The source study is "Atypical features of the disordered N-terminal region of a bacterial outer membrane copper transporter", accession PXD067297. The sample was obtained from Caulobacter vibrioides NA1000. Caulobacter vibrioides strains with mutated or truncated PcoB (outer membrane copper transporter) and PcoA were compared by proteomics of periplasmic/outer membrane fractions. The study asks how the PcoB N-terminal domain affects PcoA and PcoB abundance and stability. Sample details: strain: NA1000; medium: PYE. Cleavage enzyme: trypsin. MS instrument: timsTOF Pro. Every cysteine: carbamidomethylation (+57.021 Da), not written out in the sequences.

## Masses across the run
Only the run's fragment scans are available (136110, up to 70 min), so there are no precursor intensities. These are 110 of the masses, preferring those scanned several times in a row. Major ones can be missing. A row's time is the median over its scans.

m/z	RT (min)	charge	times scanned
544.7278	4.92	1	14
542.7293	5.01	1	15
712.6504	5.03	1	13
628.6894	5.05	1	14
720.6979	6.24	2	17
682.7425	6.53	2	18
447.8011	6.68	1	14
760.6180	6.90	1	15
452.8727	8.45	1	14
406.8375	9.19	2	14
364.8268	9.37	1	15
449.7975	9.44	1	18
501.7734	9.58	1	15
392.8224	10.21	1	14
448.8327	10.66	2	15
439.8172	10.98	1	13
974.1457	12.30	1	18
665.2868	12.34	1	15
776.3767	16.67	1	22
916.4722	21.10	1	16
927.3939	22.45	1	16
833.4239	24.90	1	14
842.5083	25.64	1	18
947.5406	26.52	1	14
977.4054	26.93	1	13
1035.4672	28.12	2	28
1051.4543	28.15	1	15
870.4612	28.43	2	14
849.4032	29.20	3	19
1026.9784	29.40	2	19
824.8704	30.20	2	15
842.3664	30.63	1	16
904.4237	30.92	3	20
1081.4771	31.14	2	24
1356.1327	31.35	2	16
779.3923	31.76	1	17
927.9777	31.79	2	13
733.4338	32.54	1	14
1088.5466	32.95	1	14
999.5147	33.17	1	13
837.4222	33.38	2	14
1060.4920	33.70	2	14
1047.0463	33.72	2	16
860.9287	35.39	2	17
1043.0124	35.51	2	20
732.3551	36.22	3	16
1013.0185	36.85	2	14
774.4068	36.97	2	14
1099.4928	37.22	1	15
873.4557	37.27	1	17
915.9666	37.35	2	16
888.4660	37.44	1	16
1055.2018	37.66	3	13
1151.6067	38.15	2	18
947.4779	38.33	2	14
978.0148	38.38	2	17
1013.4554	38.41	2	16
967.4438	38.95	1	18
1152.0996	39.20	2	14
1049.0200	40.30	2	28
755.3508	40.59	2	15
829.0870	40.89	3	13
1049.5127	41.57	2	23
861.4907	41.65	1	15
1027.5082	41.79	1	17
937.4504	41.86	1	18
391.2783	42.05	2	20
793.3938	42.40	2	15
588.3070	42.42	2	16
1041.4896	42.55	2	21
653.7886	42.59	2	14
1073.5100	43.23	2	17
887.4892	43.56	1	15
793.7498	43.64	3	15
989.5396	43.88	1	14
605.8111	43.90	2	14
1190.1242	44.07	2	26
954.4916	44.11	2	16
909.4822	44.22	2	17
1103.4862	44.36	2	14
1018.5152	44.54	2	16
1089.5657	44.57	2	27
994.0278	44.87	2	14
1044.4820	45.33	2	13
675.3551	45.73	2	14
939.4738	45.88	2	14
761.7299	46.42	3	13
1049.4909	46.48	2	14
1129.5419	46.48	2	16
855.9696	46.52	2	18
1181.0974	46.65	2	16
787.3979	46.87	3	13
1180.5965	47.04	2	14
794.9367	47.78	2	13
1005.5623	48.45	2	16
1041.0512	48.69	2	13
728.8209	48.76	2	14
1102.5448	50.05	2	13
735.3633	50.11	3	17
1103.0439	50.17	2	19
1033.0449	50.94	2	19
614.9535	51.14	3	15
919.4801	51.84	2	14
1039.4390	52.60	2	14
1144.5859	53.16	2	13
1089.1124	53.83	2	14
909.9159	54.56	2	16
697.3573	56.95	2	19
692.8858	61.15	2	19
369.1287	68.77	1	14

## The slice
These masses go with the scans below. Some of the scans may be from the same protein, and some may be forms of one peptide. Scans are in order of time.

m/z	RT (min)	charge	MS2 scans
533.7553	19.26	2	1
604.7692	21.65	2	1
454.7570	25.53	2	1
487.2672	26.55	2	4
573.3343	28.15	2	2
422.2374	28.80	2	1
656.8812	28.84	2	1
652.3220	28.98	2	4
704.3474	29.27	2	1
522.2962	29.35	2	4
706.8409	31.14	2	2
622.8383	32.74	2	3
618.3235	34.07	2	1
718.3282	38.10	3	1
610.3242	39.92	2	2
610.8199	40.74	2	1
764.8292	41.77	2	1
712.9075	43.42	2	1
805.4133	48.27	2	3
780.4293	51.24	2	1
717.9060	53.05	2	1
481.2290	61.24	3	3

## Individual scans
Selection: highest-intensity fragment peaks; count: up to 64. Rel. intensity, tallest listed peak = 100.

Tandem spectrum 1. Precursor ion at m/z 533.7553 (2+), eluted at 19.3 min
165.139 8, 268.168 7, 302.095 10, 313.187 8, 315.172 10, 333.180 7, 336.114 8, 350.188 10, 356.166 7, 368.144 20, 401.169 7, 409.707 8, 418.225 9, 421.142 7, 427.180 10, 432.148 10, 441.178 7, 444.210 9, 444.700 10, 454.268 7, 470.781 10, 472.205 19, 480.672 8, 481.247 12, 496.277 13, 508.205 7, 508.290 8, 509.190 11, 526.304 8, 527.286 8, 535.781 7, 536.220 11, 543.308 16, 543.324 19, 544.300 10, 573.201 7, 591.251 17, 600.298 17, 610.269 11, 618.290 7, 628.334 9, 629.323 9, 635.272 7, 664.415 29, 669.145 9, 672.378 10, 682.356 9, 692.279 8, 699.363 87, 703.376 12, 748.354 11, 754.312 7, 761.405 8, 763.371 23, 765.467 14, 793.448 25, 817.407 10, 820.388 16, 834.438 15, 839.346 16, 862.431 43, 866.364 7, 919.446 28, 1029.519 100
First choice: VKVGEDAYGE [0.95]
From: Arginine N-succinyltransferase, beta chain (CCNA_01678, A0A0H3CA03)
Peak labels: 350.188 = b7++ | 368.144 = y3 | 401.169 = int(VGED) | 496.277 = b5-NH3 | 628.334 = b6 | 699.363 = b7 | 834.438 = a8 | 839.346 = y8 | 862.431 = b8 | 919.446 = b9

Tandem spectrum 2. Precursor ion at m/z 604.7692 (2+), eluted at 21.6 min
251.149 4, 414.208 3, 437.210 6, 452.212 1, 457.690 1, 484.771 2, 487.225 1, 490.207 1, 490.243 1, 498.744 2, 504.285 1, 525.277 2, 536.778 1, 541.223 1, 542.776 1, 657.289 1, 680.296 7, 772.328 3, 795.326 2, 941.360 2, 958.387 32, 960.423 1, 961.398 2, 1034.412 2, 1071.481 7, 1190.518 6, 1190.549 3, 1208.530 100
First choice: HLYDQDFDR [0.99]
From: Two-component response regulator (CCNA_02854, A0A0H3CBM5)
Peak labels: 251.149 = b2 | 414.208 = b3 | 437.210 = y3 | 657.289 = b5 | 680.296 = y5 | 772.328 = b6 | 795.326 = y6 | 941.360 = y7-NH3 | 958.387 = y7 | 1034.412 = b8 | 1071.481 = y8 | 1208.530 = parent

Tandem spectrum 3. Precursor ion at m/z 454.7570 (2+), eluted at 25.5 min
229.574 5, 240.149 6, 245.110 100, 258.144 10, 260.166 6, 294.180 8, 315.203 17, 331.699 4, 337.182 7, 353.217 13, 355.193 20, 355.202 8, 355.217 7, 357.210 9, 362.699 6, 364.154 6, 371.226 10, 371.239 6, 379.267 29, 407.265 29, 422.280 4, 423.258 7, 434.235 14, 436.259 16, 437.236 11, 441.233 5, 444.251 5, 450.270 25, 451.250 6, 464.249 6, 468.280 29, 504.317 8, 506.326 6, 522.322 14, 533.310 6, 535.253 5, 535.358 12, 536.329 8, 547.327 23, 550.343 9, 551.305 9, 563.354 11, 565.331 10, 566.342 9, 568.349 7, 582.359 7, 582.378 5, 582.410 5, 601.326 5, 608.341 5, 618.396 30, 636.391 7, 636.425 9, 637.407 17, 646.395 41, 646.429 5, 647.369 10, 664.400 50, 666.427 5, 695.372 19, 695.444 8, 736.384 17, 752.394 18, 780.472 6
First choice: EKPLPVPE [0.95]
From: Cytochrome b (CCNA_00506, A0A0H3C607)
Peak labels: 245.110 = y2 | 258.144 = b2 | 294.180 = int(PVP) | 337.182 = b3-H2O | 355.193 = b3 | 407.265 = int(PLPV) | 441.233 = y4 | 450.270 = b4-H2O | 451.250 = b4-NH3 | 468.280 = b4 | 504.317 = int(PLPVP) | 547.327 = b5-H2O | 565.331 = b5 | 646.395 = b6-H2O | 647.369 = b6-NH3 | 664.400 = b6

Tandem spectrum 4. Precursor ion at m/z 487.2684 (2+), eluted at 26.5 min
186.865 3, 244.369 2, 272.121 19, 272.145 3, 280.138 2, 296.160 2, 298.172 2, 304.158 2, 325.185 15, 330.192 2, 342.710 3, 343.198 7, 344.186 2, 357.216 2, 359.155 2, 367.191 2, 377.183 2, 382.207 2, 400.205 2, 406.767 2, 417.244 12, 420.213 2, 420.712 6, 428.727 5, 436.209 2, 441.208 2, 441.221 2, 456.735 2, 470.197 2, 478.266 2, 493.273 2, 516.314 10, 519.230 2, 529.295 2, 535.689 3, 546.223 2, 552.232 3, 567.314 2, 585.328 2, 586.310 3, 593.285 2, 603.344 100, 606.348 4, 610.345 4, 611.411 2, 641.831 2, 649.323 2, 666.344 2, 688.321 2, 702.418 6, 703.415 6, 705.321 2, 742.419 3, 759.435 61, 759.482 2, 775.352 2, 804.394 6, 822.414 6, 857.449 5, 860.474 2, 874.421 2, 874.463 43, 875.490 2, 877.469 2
First choice: VDGVSVLER [0.99]
From: Two-component response regulator (CCNA_02854, A0A0H3CBM5)
Peak labels: 272.121 = b3 | 304.158 = y2 | 342.710 = y6-H2O++ | 343.198 = y6-NH3++ | 359.155 = int(DGVS) | 417.244 = y3 | 428.727 = y8-H2O++ | 478.266 = parent-H2O++ | 516.314 = y4 | 585.328 = y5-H2O | 586.310 = y5-NH3 | 603.344 = y5 | 702.418 = y6 | 759.435 = y7 | 874.463 = y8

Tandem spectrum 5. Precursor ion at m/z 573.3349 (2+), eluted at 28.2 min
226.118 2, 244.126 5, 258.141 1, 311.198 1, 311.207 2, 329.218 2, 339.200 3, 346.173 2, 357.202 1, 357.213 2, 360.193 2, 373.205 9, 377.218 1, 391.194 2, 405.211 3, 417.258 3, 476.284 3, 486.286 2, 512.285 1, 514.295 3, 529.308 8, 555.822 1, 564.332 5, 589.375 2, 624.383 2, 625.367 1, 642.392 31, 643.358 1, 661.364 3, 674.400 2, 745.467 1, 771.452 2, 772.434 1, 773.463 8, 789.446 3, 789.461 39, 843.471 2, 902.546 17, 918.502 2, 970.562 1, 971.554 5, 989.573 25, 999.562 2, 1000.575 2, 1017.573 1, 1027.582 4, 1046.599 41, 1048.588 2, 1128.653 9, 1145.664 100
First choice: VGSLFLRPEK [0.99]
From: Arginine N-succinyltransferase, beta chain (CCNA_01678, A0A0H3CA03)
Peak labels: 226.118 = b3-H2O | 244.126 = b3 | 258.141 = y2-H2O | 329.218 = a4 | 339.200 = b4-H2O | 357.213 = b4 | 373.205 = y3 | 405.211 = int(GSLF) | 417.258 = int(FLR) | 486.286 = y8-H2O++ | 512.285 = y4-NH3 | 529.308 = y4 | 564.332 = parent-H2O++ | 624.383 = y5-H2O | 625.367 = y5-NH3 | 642.392 = y5 | 745.467 = a7 | 771.452 = y6-H2O | 772.434 = y6-NH3 | 773.463 = b7 | 789.461 = y6 | 902.546 = y7 | 971.554 = y8-H2O | 989.573 = y8 | 999.562 = b9 | 1046.599 = y9 | 1145.664 = parent

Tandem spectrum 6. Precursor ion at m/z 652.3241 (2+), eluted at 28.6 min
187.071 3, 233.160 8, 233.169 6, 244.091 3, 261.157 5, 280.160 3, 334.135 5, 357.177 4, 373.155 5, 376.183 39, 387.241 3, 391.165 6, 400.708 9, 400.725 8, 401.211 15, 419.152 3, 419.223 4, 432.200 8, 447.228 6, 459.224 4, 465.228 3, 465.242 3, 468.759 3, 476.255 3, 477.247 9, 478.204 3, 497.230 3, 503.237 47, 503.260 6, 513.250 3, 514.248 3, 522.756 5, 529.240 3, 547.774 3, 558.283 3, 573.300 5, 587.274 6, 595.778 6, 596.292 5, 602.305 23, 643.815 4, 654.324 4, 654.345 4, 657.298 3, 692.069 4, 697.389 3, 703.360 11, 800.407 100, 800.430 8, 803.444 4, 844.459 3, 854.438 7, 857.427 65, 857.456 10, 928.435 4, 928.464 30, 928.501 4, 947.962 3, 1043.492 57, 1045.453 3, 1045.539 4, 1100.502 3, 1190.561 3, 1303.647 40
First choice: LFDAGPTVACPR [0.99]
From: Arginine N-succinyltransferase, beta chain (CCNA_01678, A0A0H3CA03)
Peak labels: 187.071 = int(DA) | 244.091 = int(DAG) | 261.157 = b2 | 376.183 = b3 | 400.708 = y7++ | 432.200 = y3 | 447.228 = b4 | 503.237 = y4 | 513.250 = y10-H2O++ | 529.240 = int(PTVAC) | 587.274 = y11-NH3++ | 595.778 = y11++ | 602.305 = y5 | 643.815 = parent-NH3++ | 703.360 = y6 | 800.407 = y7 | 854.438 = b9-H2O | 857.427 = y8 | 928.464 = y9 | 1043.492 = y10 | 1190.561 = y11 | 1303.647 = parent

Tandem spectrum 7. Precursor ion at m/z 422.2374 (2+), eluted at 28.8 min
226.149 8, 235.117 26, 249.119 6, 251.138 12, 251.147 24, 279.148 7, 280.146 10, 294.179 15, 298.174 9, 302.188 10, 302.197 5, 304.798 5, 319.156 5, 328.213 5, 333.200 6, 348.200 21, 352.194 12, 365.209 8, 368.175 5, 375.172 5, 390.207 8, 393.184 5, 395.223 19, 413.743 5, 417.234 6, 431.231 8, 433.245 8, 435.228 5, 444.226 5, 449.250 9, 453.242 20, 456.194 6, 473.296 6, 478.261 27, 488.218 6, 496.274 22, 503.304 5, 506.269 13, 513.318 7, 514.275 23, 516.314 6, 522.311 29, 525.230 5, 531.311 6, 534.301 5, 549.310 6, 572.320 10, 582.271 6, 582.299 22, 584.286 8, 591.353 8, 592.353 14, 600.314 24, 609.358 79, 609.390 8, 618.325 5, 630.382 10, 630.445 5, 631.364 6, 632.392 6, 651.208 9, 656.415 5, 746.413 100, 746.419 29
First choice: PHLTTFK [0.98]
From: Cytochrome b (CCNA_00506, A0A0H3C607)
Peak labels: 235.117 = b2 | 294.179 = y2 | 348.200 = b3 | 352.194 = int(HLT) | 395.223 = y3 | 431.231 = b4-H2O | 449.250 = b4 | 453.242 = int(HLTT) | 478.261 = y4-H2O | 496.274 = y4 | 591.353 = y5-H2O | 609.358 = y5 | 746.419 = y6

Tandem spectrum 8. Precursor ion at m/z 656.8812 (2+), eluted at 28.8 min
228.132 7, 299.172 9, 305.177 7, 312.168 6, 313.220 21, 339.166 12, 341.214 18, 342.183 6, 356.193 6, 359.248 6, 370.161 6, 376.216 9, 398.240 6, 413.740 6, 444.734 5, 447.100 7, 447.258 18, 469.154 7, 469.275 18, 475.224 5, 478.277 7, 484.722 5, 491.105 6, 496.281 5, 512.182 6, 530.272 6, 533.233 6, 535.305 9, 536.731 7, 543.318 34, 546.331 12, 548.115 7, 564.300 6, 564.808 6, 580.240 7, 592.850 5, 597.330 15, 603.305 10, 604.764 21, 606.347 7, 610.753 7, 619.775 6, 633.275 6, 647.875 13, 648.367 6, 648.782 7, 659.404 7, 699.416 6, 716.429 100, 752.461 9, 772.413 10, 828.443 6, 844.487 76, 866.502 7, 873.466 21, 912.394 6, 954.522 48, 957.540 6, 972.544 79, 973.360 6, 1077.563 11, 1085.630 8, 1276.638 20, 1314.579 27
First choice: AGVIQQGLVAASAK [0.99]
From: Glucan 1,4-beta-glucosidase (CCNA_00839, A0A0H3C7X7)
Peak labels: 228.132 = b3 | 299.172 = int(QGL) | 305.177 = y3 | 313.220 = a4 | 341.214 = b4 | 376.216 = y4 | 398.240 = int(GVIQ) | 413.740 = y9-H2O++ | 447.258 = y5 | 469.275 = b5 | 543.318 = y11++ | 546.331 = y6 | 592.850 = y12++ | 597.330 = b6 | 647.875 = parent-H2O++ | 648.367 = parent-NH3++ | 659.404 = y7 | 699.416 = y8-NH3 | 716.429 = y8 | 844.487 = y9 | 866.502 = b9 | 954.522 = y10-H2O | 972.544 = y10 | 1085.630 = y11

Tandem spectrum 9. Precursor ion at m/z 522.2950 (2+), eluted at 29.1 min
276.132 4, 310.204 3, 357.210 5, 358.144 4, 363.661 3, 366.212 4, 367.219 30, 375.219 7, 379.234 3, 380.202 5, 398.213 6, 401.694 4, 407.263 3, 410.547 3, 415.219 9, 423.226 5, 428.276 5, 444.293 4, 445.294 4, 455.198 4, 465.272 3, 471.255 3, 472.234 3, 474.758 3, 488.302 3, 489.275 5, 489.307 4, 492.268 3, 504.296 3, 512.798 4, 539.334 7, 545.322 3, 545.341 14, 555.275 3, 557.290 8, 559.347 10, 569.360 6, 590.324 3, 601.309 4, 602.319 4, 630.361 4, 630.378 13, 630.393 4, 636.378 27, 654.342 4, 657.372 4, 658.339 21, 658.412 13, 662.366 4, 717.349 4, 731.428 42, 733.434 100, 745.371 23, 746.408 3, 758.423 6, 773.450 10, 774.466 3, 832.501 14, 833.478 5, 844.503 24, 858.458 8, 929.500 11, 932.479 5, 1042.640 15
First choice: AGAADLTLVGR [0.90]
From: Type II secretion system protein N (CCNA_00182, A0A0H3C3Z1)
Peak labels: 444.293 = y4 | 545.341 = y5 | 773.450 = y7 | 844.503 = y8

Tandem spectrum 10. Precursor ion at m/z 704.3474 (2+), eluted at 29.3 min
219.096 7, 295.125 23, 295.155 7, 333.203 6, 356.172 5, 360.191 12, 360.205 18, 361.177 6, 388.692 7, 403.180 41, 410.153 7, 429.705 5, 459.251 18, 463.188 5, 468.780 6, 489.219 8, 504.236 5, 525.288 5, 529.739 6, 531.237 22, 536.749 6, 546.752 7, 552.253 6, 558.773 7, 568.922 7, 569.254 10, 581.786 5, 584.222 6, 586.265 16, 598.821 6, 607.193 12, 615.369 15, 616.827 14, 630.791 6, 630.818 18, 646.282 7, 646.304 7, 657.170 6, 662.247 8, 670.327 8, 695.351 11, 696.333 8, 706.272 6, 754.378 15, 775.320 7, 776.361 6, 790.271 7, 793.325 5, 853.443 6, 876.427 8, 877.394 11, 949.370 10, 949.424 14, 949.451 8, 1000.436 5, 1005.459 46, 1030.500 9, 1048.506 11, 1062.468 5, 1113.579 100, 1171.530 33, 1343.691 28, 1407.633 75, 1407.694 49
First choice: M(+15.99)LVVRPAGSADFE [0.99]
From: Arginine N-succinyltransferase, beta chain (CCNA_01678, A0A0H3CA03)
Peak labels: 295.125 = y2 | 360.191 = b3 | 410.153 = y3 | 459.251 = b4 | 463.188 = y4-H2O | 615.369 = b5 | 630.818 = b12++ | 695.351 = parent-H2O++ | 775.320 = y8-H2O | 793.325 = y8 | 949.424 = y9 | 1030.500 = y10-H2O | 1048.506 = y10 | 1113.579 = b11

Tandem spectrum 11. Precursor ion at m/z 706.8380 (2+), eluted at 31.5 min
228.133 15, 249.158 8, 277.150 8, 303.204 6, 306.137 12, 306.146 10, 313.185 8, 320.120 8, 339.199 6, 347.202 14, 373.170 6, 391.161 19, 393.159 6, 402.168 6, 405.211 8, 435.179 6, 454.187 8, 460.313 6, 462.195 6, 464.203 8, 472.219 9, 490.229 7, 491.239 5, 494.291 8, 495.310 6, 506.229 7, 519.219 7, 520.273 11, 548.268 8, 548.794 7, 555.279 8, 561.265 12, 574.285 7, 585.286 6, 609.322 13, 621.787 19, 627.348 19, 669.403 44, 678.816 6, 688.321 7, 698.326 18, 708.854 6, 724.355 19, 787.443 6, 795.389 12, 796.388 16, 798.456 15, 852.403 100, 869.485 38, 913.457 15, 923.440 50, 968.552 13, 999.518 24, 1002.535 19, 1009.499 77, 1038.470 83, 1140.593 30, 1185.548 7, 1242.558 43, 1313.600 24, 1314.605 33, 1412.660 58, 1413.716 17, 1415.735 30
First choice: VAGFDAGADDYLAK [0.99]
From: Two-component response regulator (CCNA_02854, A0A0H3CBM5)
Peak labels: 228.133 = b3 | 320.120 = int(GFD) | 391.161 = int(AGFD) | 472.219 = b5-H2O | 490.229 = b5 | 494.291 = y4 | 561.265 = b6 | 609.322 = y5 | 621.787 = y12++ | 698.326 = parent-NH3++ | 724.355 = y6 | 795.389 = y7 | 852.403 = y8 | 923.440 = y9 | 1038.470 = y10 | 1185.548 = y11 | 1242.558 = y12 | 1313.600 = y13 | 1314.605 = y13 isotope | 1412.660 = parent

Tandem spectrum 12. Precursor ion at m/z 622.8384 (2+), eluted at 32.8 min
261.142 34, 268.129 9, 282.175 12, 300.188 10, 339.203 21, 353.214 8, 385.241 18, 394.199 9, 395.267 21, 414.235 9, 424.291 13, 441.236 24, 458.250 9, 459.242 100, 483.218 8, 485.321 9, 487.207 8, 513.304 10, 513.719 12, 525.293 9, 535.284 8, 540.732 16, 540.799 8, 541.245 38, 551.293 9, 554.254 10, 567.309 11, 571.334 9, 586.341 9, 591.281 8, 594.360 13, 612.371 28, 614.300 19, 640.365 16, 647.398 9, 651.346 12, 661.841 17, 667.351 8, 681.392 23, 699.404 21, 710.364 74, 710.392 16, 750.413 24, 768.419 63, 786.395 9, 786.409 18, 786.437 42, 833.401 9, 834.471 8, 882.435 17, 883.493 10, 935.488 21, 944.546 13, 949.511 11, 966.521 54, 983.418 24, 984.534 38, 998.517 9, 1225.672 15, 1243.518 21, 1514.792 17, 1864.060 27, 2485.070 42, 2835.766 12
First choice: VVTLAQSSPTLE [0.99]
From: Arginine N-succinyltransferase, beta chain (CCNA_01678, A0A0H3CA03)
Peak labels: 261.142 = y2 | 300.188 = b3 | 385.241 = int(VTLA) | 395.267 = b4-H2O | 414.235 = int(TLAQ) | 441.236 = y4-H2O | 459.242 = y4 | 594.360 = b6-H2O | 612.371 = b6 | 681.392 = b7-H2O | 699.404 = b7 | 768.419 = b8-H2O | 786.437 = b8 | 883.493 = b9 | 966.521 = b10-H2O | 984.534 = b10

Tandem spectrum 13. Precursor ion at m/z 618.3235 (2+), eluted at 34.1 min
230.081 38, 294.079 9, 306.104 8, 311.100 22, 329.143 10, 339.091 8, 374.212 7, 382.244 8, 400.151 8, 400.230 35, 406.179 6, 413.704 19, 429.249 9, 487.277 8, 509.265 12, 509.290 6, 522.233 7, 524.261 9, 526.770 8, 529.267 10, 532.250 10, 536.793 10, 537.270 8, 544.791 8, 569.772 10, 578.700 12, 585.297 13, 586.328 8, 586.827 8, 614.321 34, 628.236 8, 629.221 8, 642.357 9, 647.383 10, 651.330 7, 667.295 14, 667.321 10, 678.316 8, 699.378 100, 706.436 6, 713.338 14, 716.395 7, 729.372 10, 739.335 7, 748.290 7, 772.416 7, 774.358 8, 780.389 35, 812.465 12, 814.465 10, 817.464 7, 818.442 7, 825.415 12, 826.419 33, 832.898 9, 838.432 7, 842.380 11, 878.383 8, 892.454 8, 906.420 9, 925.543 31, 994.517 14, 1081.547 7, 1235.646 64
First choice: YM(+15.99)LIGIEPQR [0.99]
From: Arginine N-succinyltransferase, beta chain (CCNA_01678, A0A0H3CA03)
Peak labels: 311.100 = b2 | 374.212 = int(M(+15.99)LI) | 400.230 = y3 | 406.179 = b3-H2O | 529.267 = y4 | 536.793 = y9++ | 537.270 = b4 | 586.328 = parent-CH4SO++ | 586.827 = parent-CH4SO++ isotope | 642.357 = y5 | 699.378 = y6 | 812.465 = y7 | 925.543 = y8 | 1235.646 = parent

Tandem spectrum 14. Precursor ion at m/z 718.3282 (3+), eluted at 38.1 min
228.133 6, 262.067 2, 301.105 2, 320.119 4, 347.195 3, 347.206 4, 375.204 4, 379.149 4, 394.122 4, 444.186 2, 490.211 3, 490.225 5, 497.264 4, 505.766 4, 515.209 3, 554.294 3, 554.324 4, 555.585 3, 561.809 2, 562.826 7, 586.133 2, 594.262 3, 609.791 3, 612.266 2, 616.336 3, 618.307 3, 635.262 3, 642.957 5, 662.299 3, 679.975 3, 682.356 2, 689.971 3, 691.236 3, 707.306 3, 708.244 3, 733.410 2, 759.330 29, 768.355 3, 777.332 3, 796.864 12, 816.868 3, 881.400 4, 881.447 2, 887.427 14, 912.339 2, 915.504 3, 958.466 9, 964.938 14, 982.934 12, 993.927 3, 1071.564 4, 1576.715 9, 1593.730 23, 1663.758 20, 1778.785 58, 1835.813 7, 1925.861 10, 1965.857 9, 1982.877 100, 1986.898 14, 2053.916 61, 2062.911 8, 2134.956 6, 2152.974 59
Against scan 11, this peptide measures about 740.30 Da heavier. Shared peaks include that scan's b3 and b5. Shifted by that mass: scan 11's y9 to 1663.758 (y15 here), y10 to 1778.785 (y16 here), y11 to 1925.861 (y17 here), y12 to 1982.877 (y18 here), y13 to 2053.916 (y19 here).
First choice: VAGFDAGADDYLAKPFHTEE [0.98]
From: Two-component response regulator (CCNA_02854, A0A0H3CBM5)
Peak labels: 228.133 = b3 | 347.206 = a4 | 375.204 = b4 | 394.122 = int(DDY) | 490.225 = b5 | 515.209 = y4 | 759.330 = y6 | 768.355 = y13++ | 796.864 = y14++ | 887.427 = y7 | 958.466 = y8 | 982.934 = y18-H2O++ | 1663.758 = y15 | 1778.785 = y16 | 1925.861 = y17 | 1965.857 = y18-NH3 | 1982.877 = y18 | 2053.916 = y19 | 2152.974 = parent

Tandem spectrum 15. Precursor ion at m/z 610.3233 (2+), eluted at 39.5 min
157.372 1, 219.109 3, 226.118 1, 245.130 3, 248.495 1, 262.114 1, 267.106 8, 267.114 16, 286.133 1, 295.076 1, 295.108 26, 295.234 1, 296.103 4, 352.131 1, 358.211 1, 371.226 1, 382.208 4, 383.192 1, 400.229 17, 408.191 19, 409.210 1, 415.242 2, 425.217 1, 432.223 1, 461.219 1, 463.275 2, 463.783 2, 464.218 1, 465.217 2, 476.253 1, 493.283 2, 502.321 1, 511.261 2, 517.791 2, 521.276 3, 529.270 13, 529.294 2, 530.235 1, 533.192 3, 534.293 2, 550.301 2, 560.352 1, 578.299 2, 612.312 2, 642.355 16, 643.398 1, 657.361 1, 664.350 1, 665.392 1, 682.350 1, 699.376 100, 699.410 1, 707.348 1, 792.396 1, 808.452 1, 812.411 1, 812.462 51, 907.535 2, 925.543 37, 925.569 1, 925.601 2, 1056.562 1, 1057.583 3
Compared with scan 13, this peptide measures about 16.00 Da lighter. Shared peaks include that scan's y3, y4, y5, y6, y7 and y8. Moved by the same mass: that scan's b2 to 295.108, b4 to 521.276.
First choice: YMLIGIEPQR [0.99]
From: Arginine N-succinyltransferase, beta chain (CCNA_01678, A0A0H3CA03)
Peak labels: 226.118 = int(PQ) | 245.130 = int(ML) | 267.114 = a2 | 295.108 = b2 | 400.229 = y3 | 408.191 = b3 | 463.275 = y8++ | 493.283 = a4 | 511.261 = y4-H2O | 521.276 = b4 | 529.270 = y4 | 550.301 = a5 | 578.299 = b5 | 642.355 = y5 | 682.350 = y6-NH3 | 699.376 = y6 | 812.462 = y7 | 907.535 = y8-H2O | 925.543 = y8

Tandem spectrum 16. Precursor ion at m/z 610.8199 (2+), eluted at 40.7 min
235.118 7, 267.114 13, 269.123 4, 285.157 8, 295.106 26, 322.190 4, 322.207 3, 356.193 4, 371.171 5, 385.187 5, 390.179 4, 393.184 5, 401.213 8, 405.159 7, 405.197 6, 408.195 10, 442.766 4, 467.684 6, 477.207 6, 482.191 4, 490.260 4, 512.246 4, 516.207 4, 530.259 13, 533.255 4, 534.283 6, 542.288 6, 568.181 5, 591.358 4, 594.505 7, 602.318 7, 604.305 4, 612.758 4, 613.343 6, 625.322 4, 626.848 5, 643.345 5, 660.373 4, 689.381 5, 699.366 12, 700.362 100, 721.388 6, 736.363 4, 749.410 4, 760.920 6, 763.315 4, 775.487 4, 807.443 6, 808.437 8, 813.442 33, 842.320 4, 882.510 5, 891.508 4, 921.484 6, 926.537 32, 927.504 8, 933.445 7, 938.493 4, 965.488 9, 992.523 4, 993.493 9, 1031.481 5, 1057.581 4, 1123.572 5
Relative to scan 15, this peptide measures about 0.99 Da heavier. Recurring here: that scan's b2 and b3. Moved by the same mass: that scan's y3 to 401.213, y4 to 530.259, y5 to 643.345, y6 to 700.362, y7 to 813.442.
First choice: YMLIGIEPQ(+0.98)R [0.98]
From: Arginine N-succinyltransferase, beta chain (CCNA_01678, A0A0H3CA03)
Peak labels: 267.114 = a2 | 295.106 = b2 | 390.179 = b3-H2O | 401.213 = y3 | 408.195 = b3 | 512.246 = y4-H2O | 530.259 = y4 | 602.318 = parent-NH3++ | 625.322 = y5-H2O | 643.345 = y5 | 700.362 = y6 | 813.442 = y7 | 926.537 = y8 | 1057.581 = y9

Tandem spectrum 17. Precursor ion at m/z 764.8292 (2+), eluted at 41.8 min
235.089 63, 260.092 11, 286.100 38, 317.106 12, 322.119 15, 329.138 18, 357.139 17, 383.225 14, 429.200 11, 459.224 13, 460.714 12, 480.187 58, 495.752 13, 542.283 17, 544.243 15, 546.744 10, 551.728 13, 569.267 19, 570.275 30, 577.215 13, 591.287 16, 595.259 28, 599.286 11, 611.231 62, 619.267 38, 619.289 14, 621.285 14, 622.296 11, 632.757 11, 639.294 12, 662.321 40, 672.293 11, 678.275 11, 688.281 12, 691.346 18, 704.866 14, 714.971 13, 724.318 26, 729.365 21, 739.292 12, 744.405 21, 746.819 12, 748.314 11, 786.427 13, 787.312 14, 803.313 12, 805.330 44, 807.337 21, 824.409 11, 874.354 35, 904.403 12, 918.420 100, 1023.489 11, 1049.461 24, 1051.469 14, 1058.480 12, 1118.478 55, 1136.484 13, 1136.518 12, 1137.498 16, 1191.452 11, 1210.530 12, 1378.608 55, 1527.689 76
First choice: LDFDQADLMSASTD [0.99]
From: Arginine N-succinyltransferase, beta chain (CCNA_01678, A0A0H3CA03)
Peak labels: 235.089 = y2 | 322.119 = y3 | 480.187 = y5 | 611.231 = y6 | 619.267 = b5 | 672.293 = b6-H2O | 724.318 = y7 | 787.312 = b7-H2O | 805.330 = b7 | 918.420 = b8 | 1049.461 = b9 | 1118.478 = b10-H2O | 1136.484 = b10 | 1378.608 = b13-NH3

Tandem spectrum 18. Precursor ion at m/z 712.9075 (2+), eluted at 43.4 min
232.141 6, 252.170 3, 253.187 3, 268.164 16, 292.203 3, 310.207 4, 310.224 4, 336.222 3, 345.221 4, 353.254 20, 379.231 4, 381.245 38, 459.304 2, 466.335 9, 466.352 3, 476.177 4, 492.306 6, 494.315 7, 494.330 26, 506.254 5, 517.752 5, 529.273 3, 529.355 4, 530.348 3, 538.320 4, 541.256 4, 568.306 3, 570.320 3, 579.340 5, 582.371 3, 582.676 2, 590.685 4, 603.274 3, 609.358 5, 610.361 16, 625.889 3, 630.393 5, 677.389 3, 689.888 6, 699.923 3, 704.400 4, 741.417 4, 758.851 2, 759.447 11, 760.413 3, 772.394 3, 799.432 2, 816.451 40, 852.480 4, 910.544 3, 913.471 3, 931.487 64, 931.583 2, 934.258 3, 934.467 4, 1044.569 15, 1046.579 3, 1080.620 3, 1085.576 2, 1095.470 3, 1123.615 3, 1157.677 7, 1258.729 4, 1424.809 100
First choice: APVLIDGETAILGR [0.99]
From: Arginine N-succinyltransferase, beta chain (CCNA_01678, A0A0H3CA03)
Peak labels: 232.141 = y2 | 268.164 = b3 | 345.221 = y3 | 353.254 = a4 | 381.245 = b4 | 466.335 = a5 | 494.330 = b5 | 529.355 = y5 | 538.320 = int(PVLID) | 570.320 = y11-H2O++ | 579.340 = y11++ | 609.358 = b6 | 630.393 = y6 | 677.389 = y13++ | 704.400 = parent-NH3++ | 741.417 = y7-H2O | 759.447 = y7 | 799.432 = y8-NH3 | 816.451 = y8 | 913.471 = y9-H2O | 931.487 = y9 | 1044.569 = y10 | 1424.809 = parent

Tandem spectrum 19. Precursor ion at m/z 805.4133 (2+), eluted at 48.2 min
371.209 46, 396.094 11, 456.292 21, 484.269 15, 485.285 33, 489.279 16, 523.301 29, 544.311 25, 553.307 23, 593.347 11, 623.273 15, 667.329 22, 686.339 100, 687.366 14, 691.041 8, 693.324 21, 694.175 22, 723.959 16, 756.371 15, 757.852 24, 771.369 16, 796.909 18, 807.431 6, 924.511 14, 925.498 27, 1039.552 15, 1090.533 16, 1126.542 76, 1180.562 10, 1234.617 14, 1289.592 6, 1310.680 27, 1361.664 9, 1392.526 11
First choice: LDAALSDPAYASLFR [0.90]
From: Phosphohydrolase, Icc family (CCNA_01216, A0A0H3C7L2)
Peak labels: 484.269 = b5 | 553.307 = b6-H2O | 593.347 = y5 | 686.339 = b7 | 796.909 = parent-NH3++ | 924.511 = y8 | 1126.542 = y10 | 1310.680 = y12

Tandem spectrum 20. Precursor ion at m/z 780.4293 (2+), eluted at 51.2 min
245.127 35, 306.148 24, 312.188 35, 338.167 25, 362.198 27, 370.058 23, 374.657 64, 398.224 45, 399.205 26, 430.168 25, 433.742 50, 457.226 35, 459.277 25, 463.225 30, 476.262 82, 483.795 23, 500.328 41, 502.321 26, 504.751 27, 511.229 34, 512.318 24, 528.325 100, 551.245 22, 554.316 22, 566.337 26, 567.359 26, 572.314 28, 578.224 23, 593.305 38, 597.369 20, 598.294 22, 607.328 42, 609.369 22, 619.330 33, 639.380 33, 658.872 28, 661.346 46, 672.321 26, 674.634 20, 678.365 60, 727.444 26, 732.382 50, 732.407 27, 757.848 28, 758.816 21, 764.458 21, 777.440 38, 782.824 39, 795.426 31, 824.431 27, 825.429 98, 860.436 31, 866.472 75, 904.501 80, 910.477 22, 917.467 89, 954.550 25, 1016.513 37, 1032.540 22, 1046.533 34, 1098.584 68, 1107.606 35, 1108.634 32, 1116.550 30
First choice: MILGLQGAVAPFTGGK [0.35]; another sequence or form [0.65]
From: Glucan 1,4-beta-glucosidase (CCNA_00839, A0A0H3C7X7), if the peptide is right
Peak labels: 362.198 = y4 | 500.328 = a5 | 528.325 = b5 | 866.472 = b9-NH3 | 904.501 = y10 | 954.550 = b10 | 1032.540 = y11

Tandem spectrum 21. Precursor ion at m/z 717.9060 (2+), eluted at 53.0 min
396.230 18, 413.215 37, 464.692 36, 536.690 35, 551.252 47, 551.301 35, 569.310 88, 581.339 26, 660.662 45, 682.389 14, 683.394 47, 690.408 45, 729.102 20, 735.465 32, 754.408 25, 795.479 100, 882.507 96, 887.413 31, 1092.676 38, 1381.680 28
First choice: GGLDPLSLLTGHVR [0.80]; another sequence or form [0.20]
From: Type II secretion system protein N (CCNA_00182, A0A0H3C3Z1), if the peptide is right
Peak labels: 551.301 = y5-H2O | 569.310 = y5 | 682.389 = y6 | 795.479 = y7 | 882.507 = y8

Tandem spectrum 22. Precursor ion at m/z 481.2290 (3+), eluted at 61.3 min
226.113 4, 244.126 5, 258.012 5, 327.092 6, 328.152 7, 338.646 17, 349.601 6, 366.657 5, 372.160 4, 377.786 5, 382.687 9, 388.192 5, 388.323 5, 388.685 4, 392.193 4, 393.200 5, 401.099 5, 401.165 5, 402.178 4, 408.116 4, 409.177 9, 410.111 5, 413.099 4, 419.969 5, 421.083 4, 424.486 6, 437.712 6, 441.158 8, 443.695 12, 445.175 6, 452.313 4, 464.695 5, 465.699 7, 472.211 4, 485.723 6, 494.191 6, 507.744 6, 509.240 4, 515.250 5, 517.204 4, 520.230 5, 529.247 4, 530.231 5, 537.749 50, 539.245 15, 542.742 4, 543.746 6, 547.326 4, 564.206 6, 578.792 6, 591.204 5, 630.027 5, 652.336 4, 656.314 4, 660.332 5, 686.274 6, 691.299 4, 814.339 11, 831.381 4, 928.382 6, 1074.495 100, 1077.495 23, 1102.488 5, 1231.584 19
First choice: unidentified

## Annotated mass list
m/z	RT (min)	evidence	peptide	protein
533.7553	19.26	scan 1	VKVGEDAYGE	Arginine N-succinyltransferase, beta chain (A0A0H3CA03)
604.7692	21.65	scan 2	HLYDQDFDR	Two-component response regulator (A0A0H3CBM5)
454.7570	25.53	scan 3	EKPLPVPE	Cytochrome b (A0A0H3C607)
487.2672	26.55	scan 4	VDGVSVLER	Two-component response regulator (A0A0H3CBM5)
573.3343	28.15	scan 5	VGSLFLRPEK	Arginine N-succinyltransferase, beta chain (A0A0H3CA03)
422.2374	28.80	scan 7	PHLTTFK	Cytochrome b (A0A0H3C607)
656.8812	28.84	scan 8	AGVIQQGLVAASAK	Glucan 1,4-beta-glucosidase (A0A0H3C7X7)
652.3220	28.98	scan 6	LFDAGPTVACPR	Arginine N-succinyltransferase, beta chain (A0A0H3CA03)
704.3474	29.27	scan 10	M(+15.99)LVVRPAGSADFE	Arginine N-succinyltransferase, beta chain (A0A0H3CA03)
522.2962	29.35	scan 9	AGAADLTLVGR	Type II secretion system protein N (A0A0H3C3Z1)
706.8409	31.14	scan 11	VAGFDAGADDYLAK	Two-component response regulator (A0A0H3CBM5)
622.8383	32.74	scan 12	VVTLAQSSPTLE	Arginine N-succinyltransferase, beta chain (A0A0H3CA03)
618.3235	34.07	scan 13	YM(+15.99)LIGIEPQR	Arginine N-succinyltransferase, beta chain (A0A0H3CA03)
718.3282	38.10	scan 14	VAGFDAGADDYLAKPFHTEE	Two-component response regulator (A0A0H3CBM5)
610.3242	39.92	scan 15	YMLIGIEPQR	Arginine N-succinyltransferase, beta chain (A0A0H3CA03)
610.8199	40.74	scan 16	YMLIGIEPQ(+0.98)R	Arginine N-succinyltransferase, beta chain (A0A0H3CA03)
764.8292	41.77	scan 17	LDFDQADLMSASTD	Arginine N-succinyltransferase, beta chain (A0A0H3CA03)
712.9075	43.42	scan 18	APVLIDGETAILGR	Arginine N-succinyltransferase, beta chain (A0A0H3CA03)
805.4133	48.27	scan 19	LDAALSDPAYASLFR	Phosphohydrolase, Icc family (A0A0H3C7L2)
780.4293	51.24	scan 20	MILGLQGAVAPFTGGK (only a guess)	Glucan 1,4-beta-glucosidase (A0A0H3C7X7), if the peptide is right
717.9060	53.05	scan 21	GGLDPLSLLTGHVR (uncertain)	Type II secretion system protein N (A0A0H3C3Z1), if the peptide is right
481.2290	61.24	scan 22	unknown	-

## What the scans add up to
- Scans 1, 5, 6, 10, 12, 13, 15, 16, 17 and 18: 8 peptides of Arginine N-succinyltransferase, beta chain (CCNA_01678, A0A0H3CA03). These scans cover residues 1-13, 91-102, 122-131, 145-154, 186-199, 252-263, 277-286 and 303-316 of its 334 residues.
- Scans 2, 4, 11 and 14: 4 peptides of Two-component response regulator (CCNA_02854, A0A0H3CBM5). These scans cover residues 57-65, 88-107 and 177-185 of its 225 residues.
- Scans 3 and 7: 2 peptides of Cytochrome b (CCNA_00506, A0A0H3C607). These scans cover residues 366-372 and 407-414 of its 426 residues.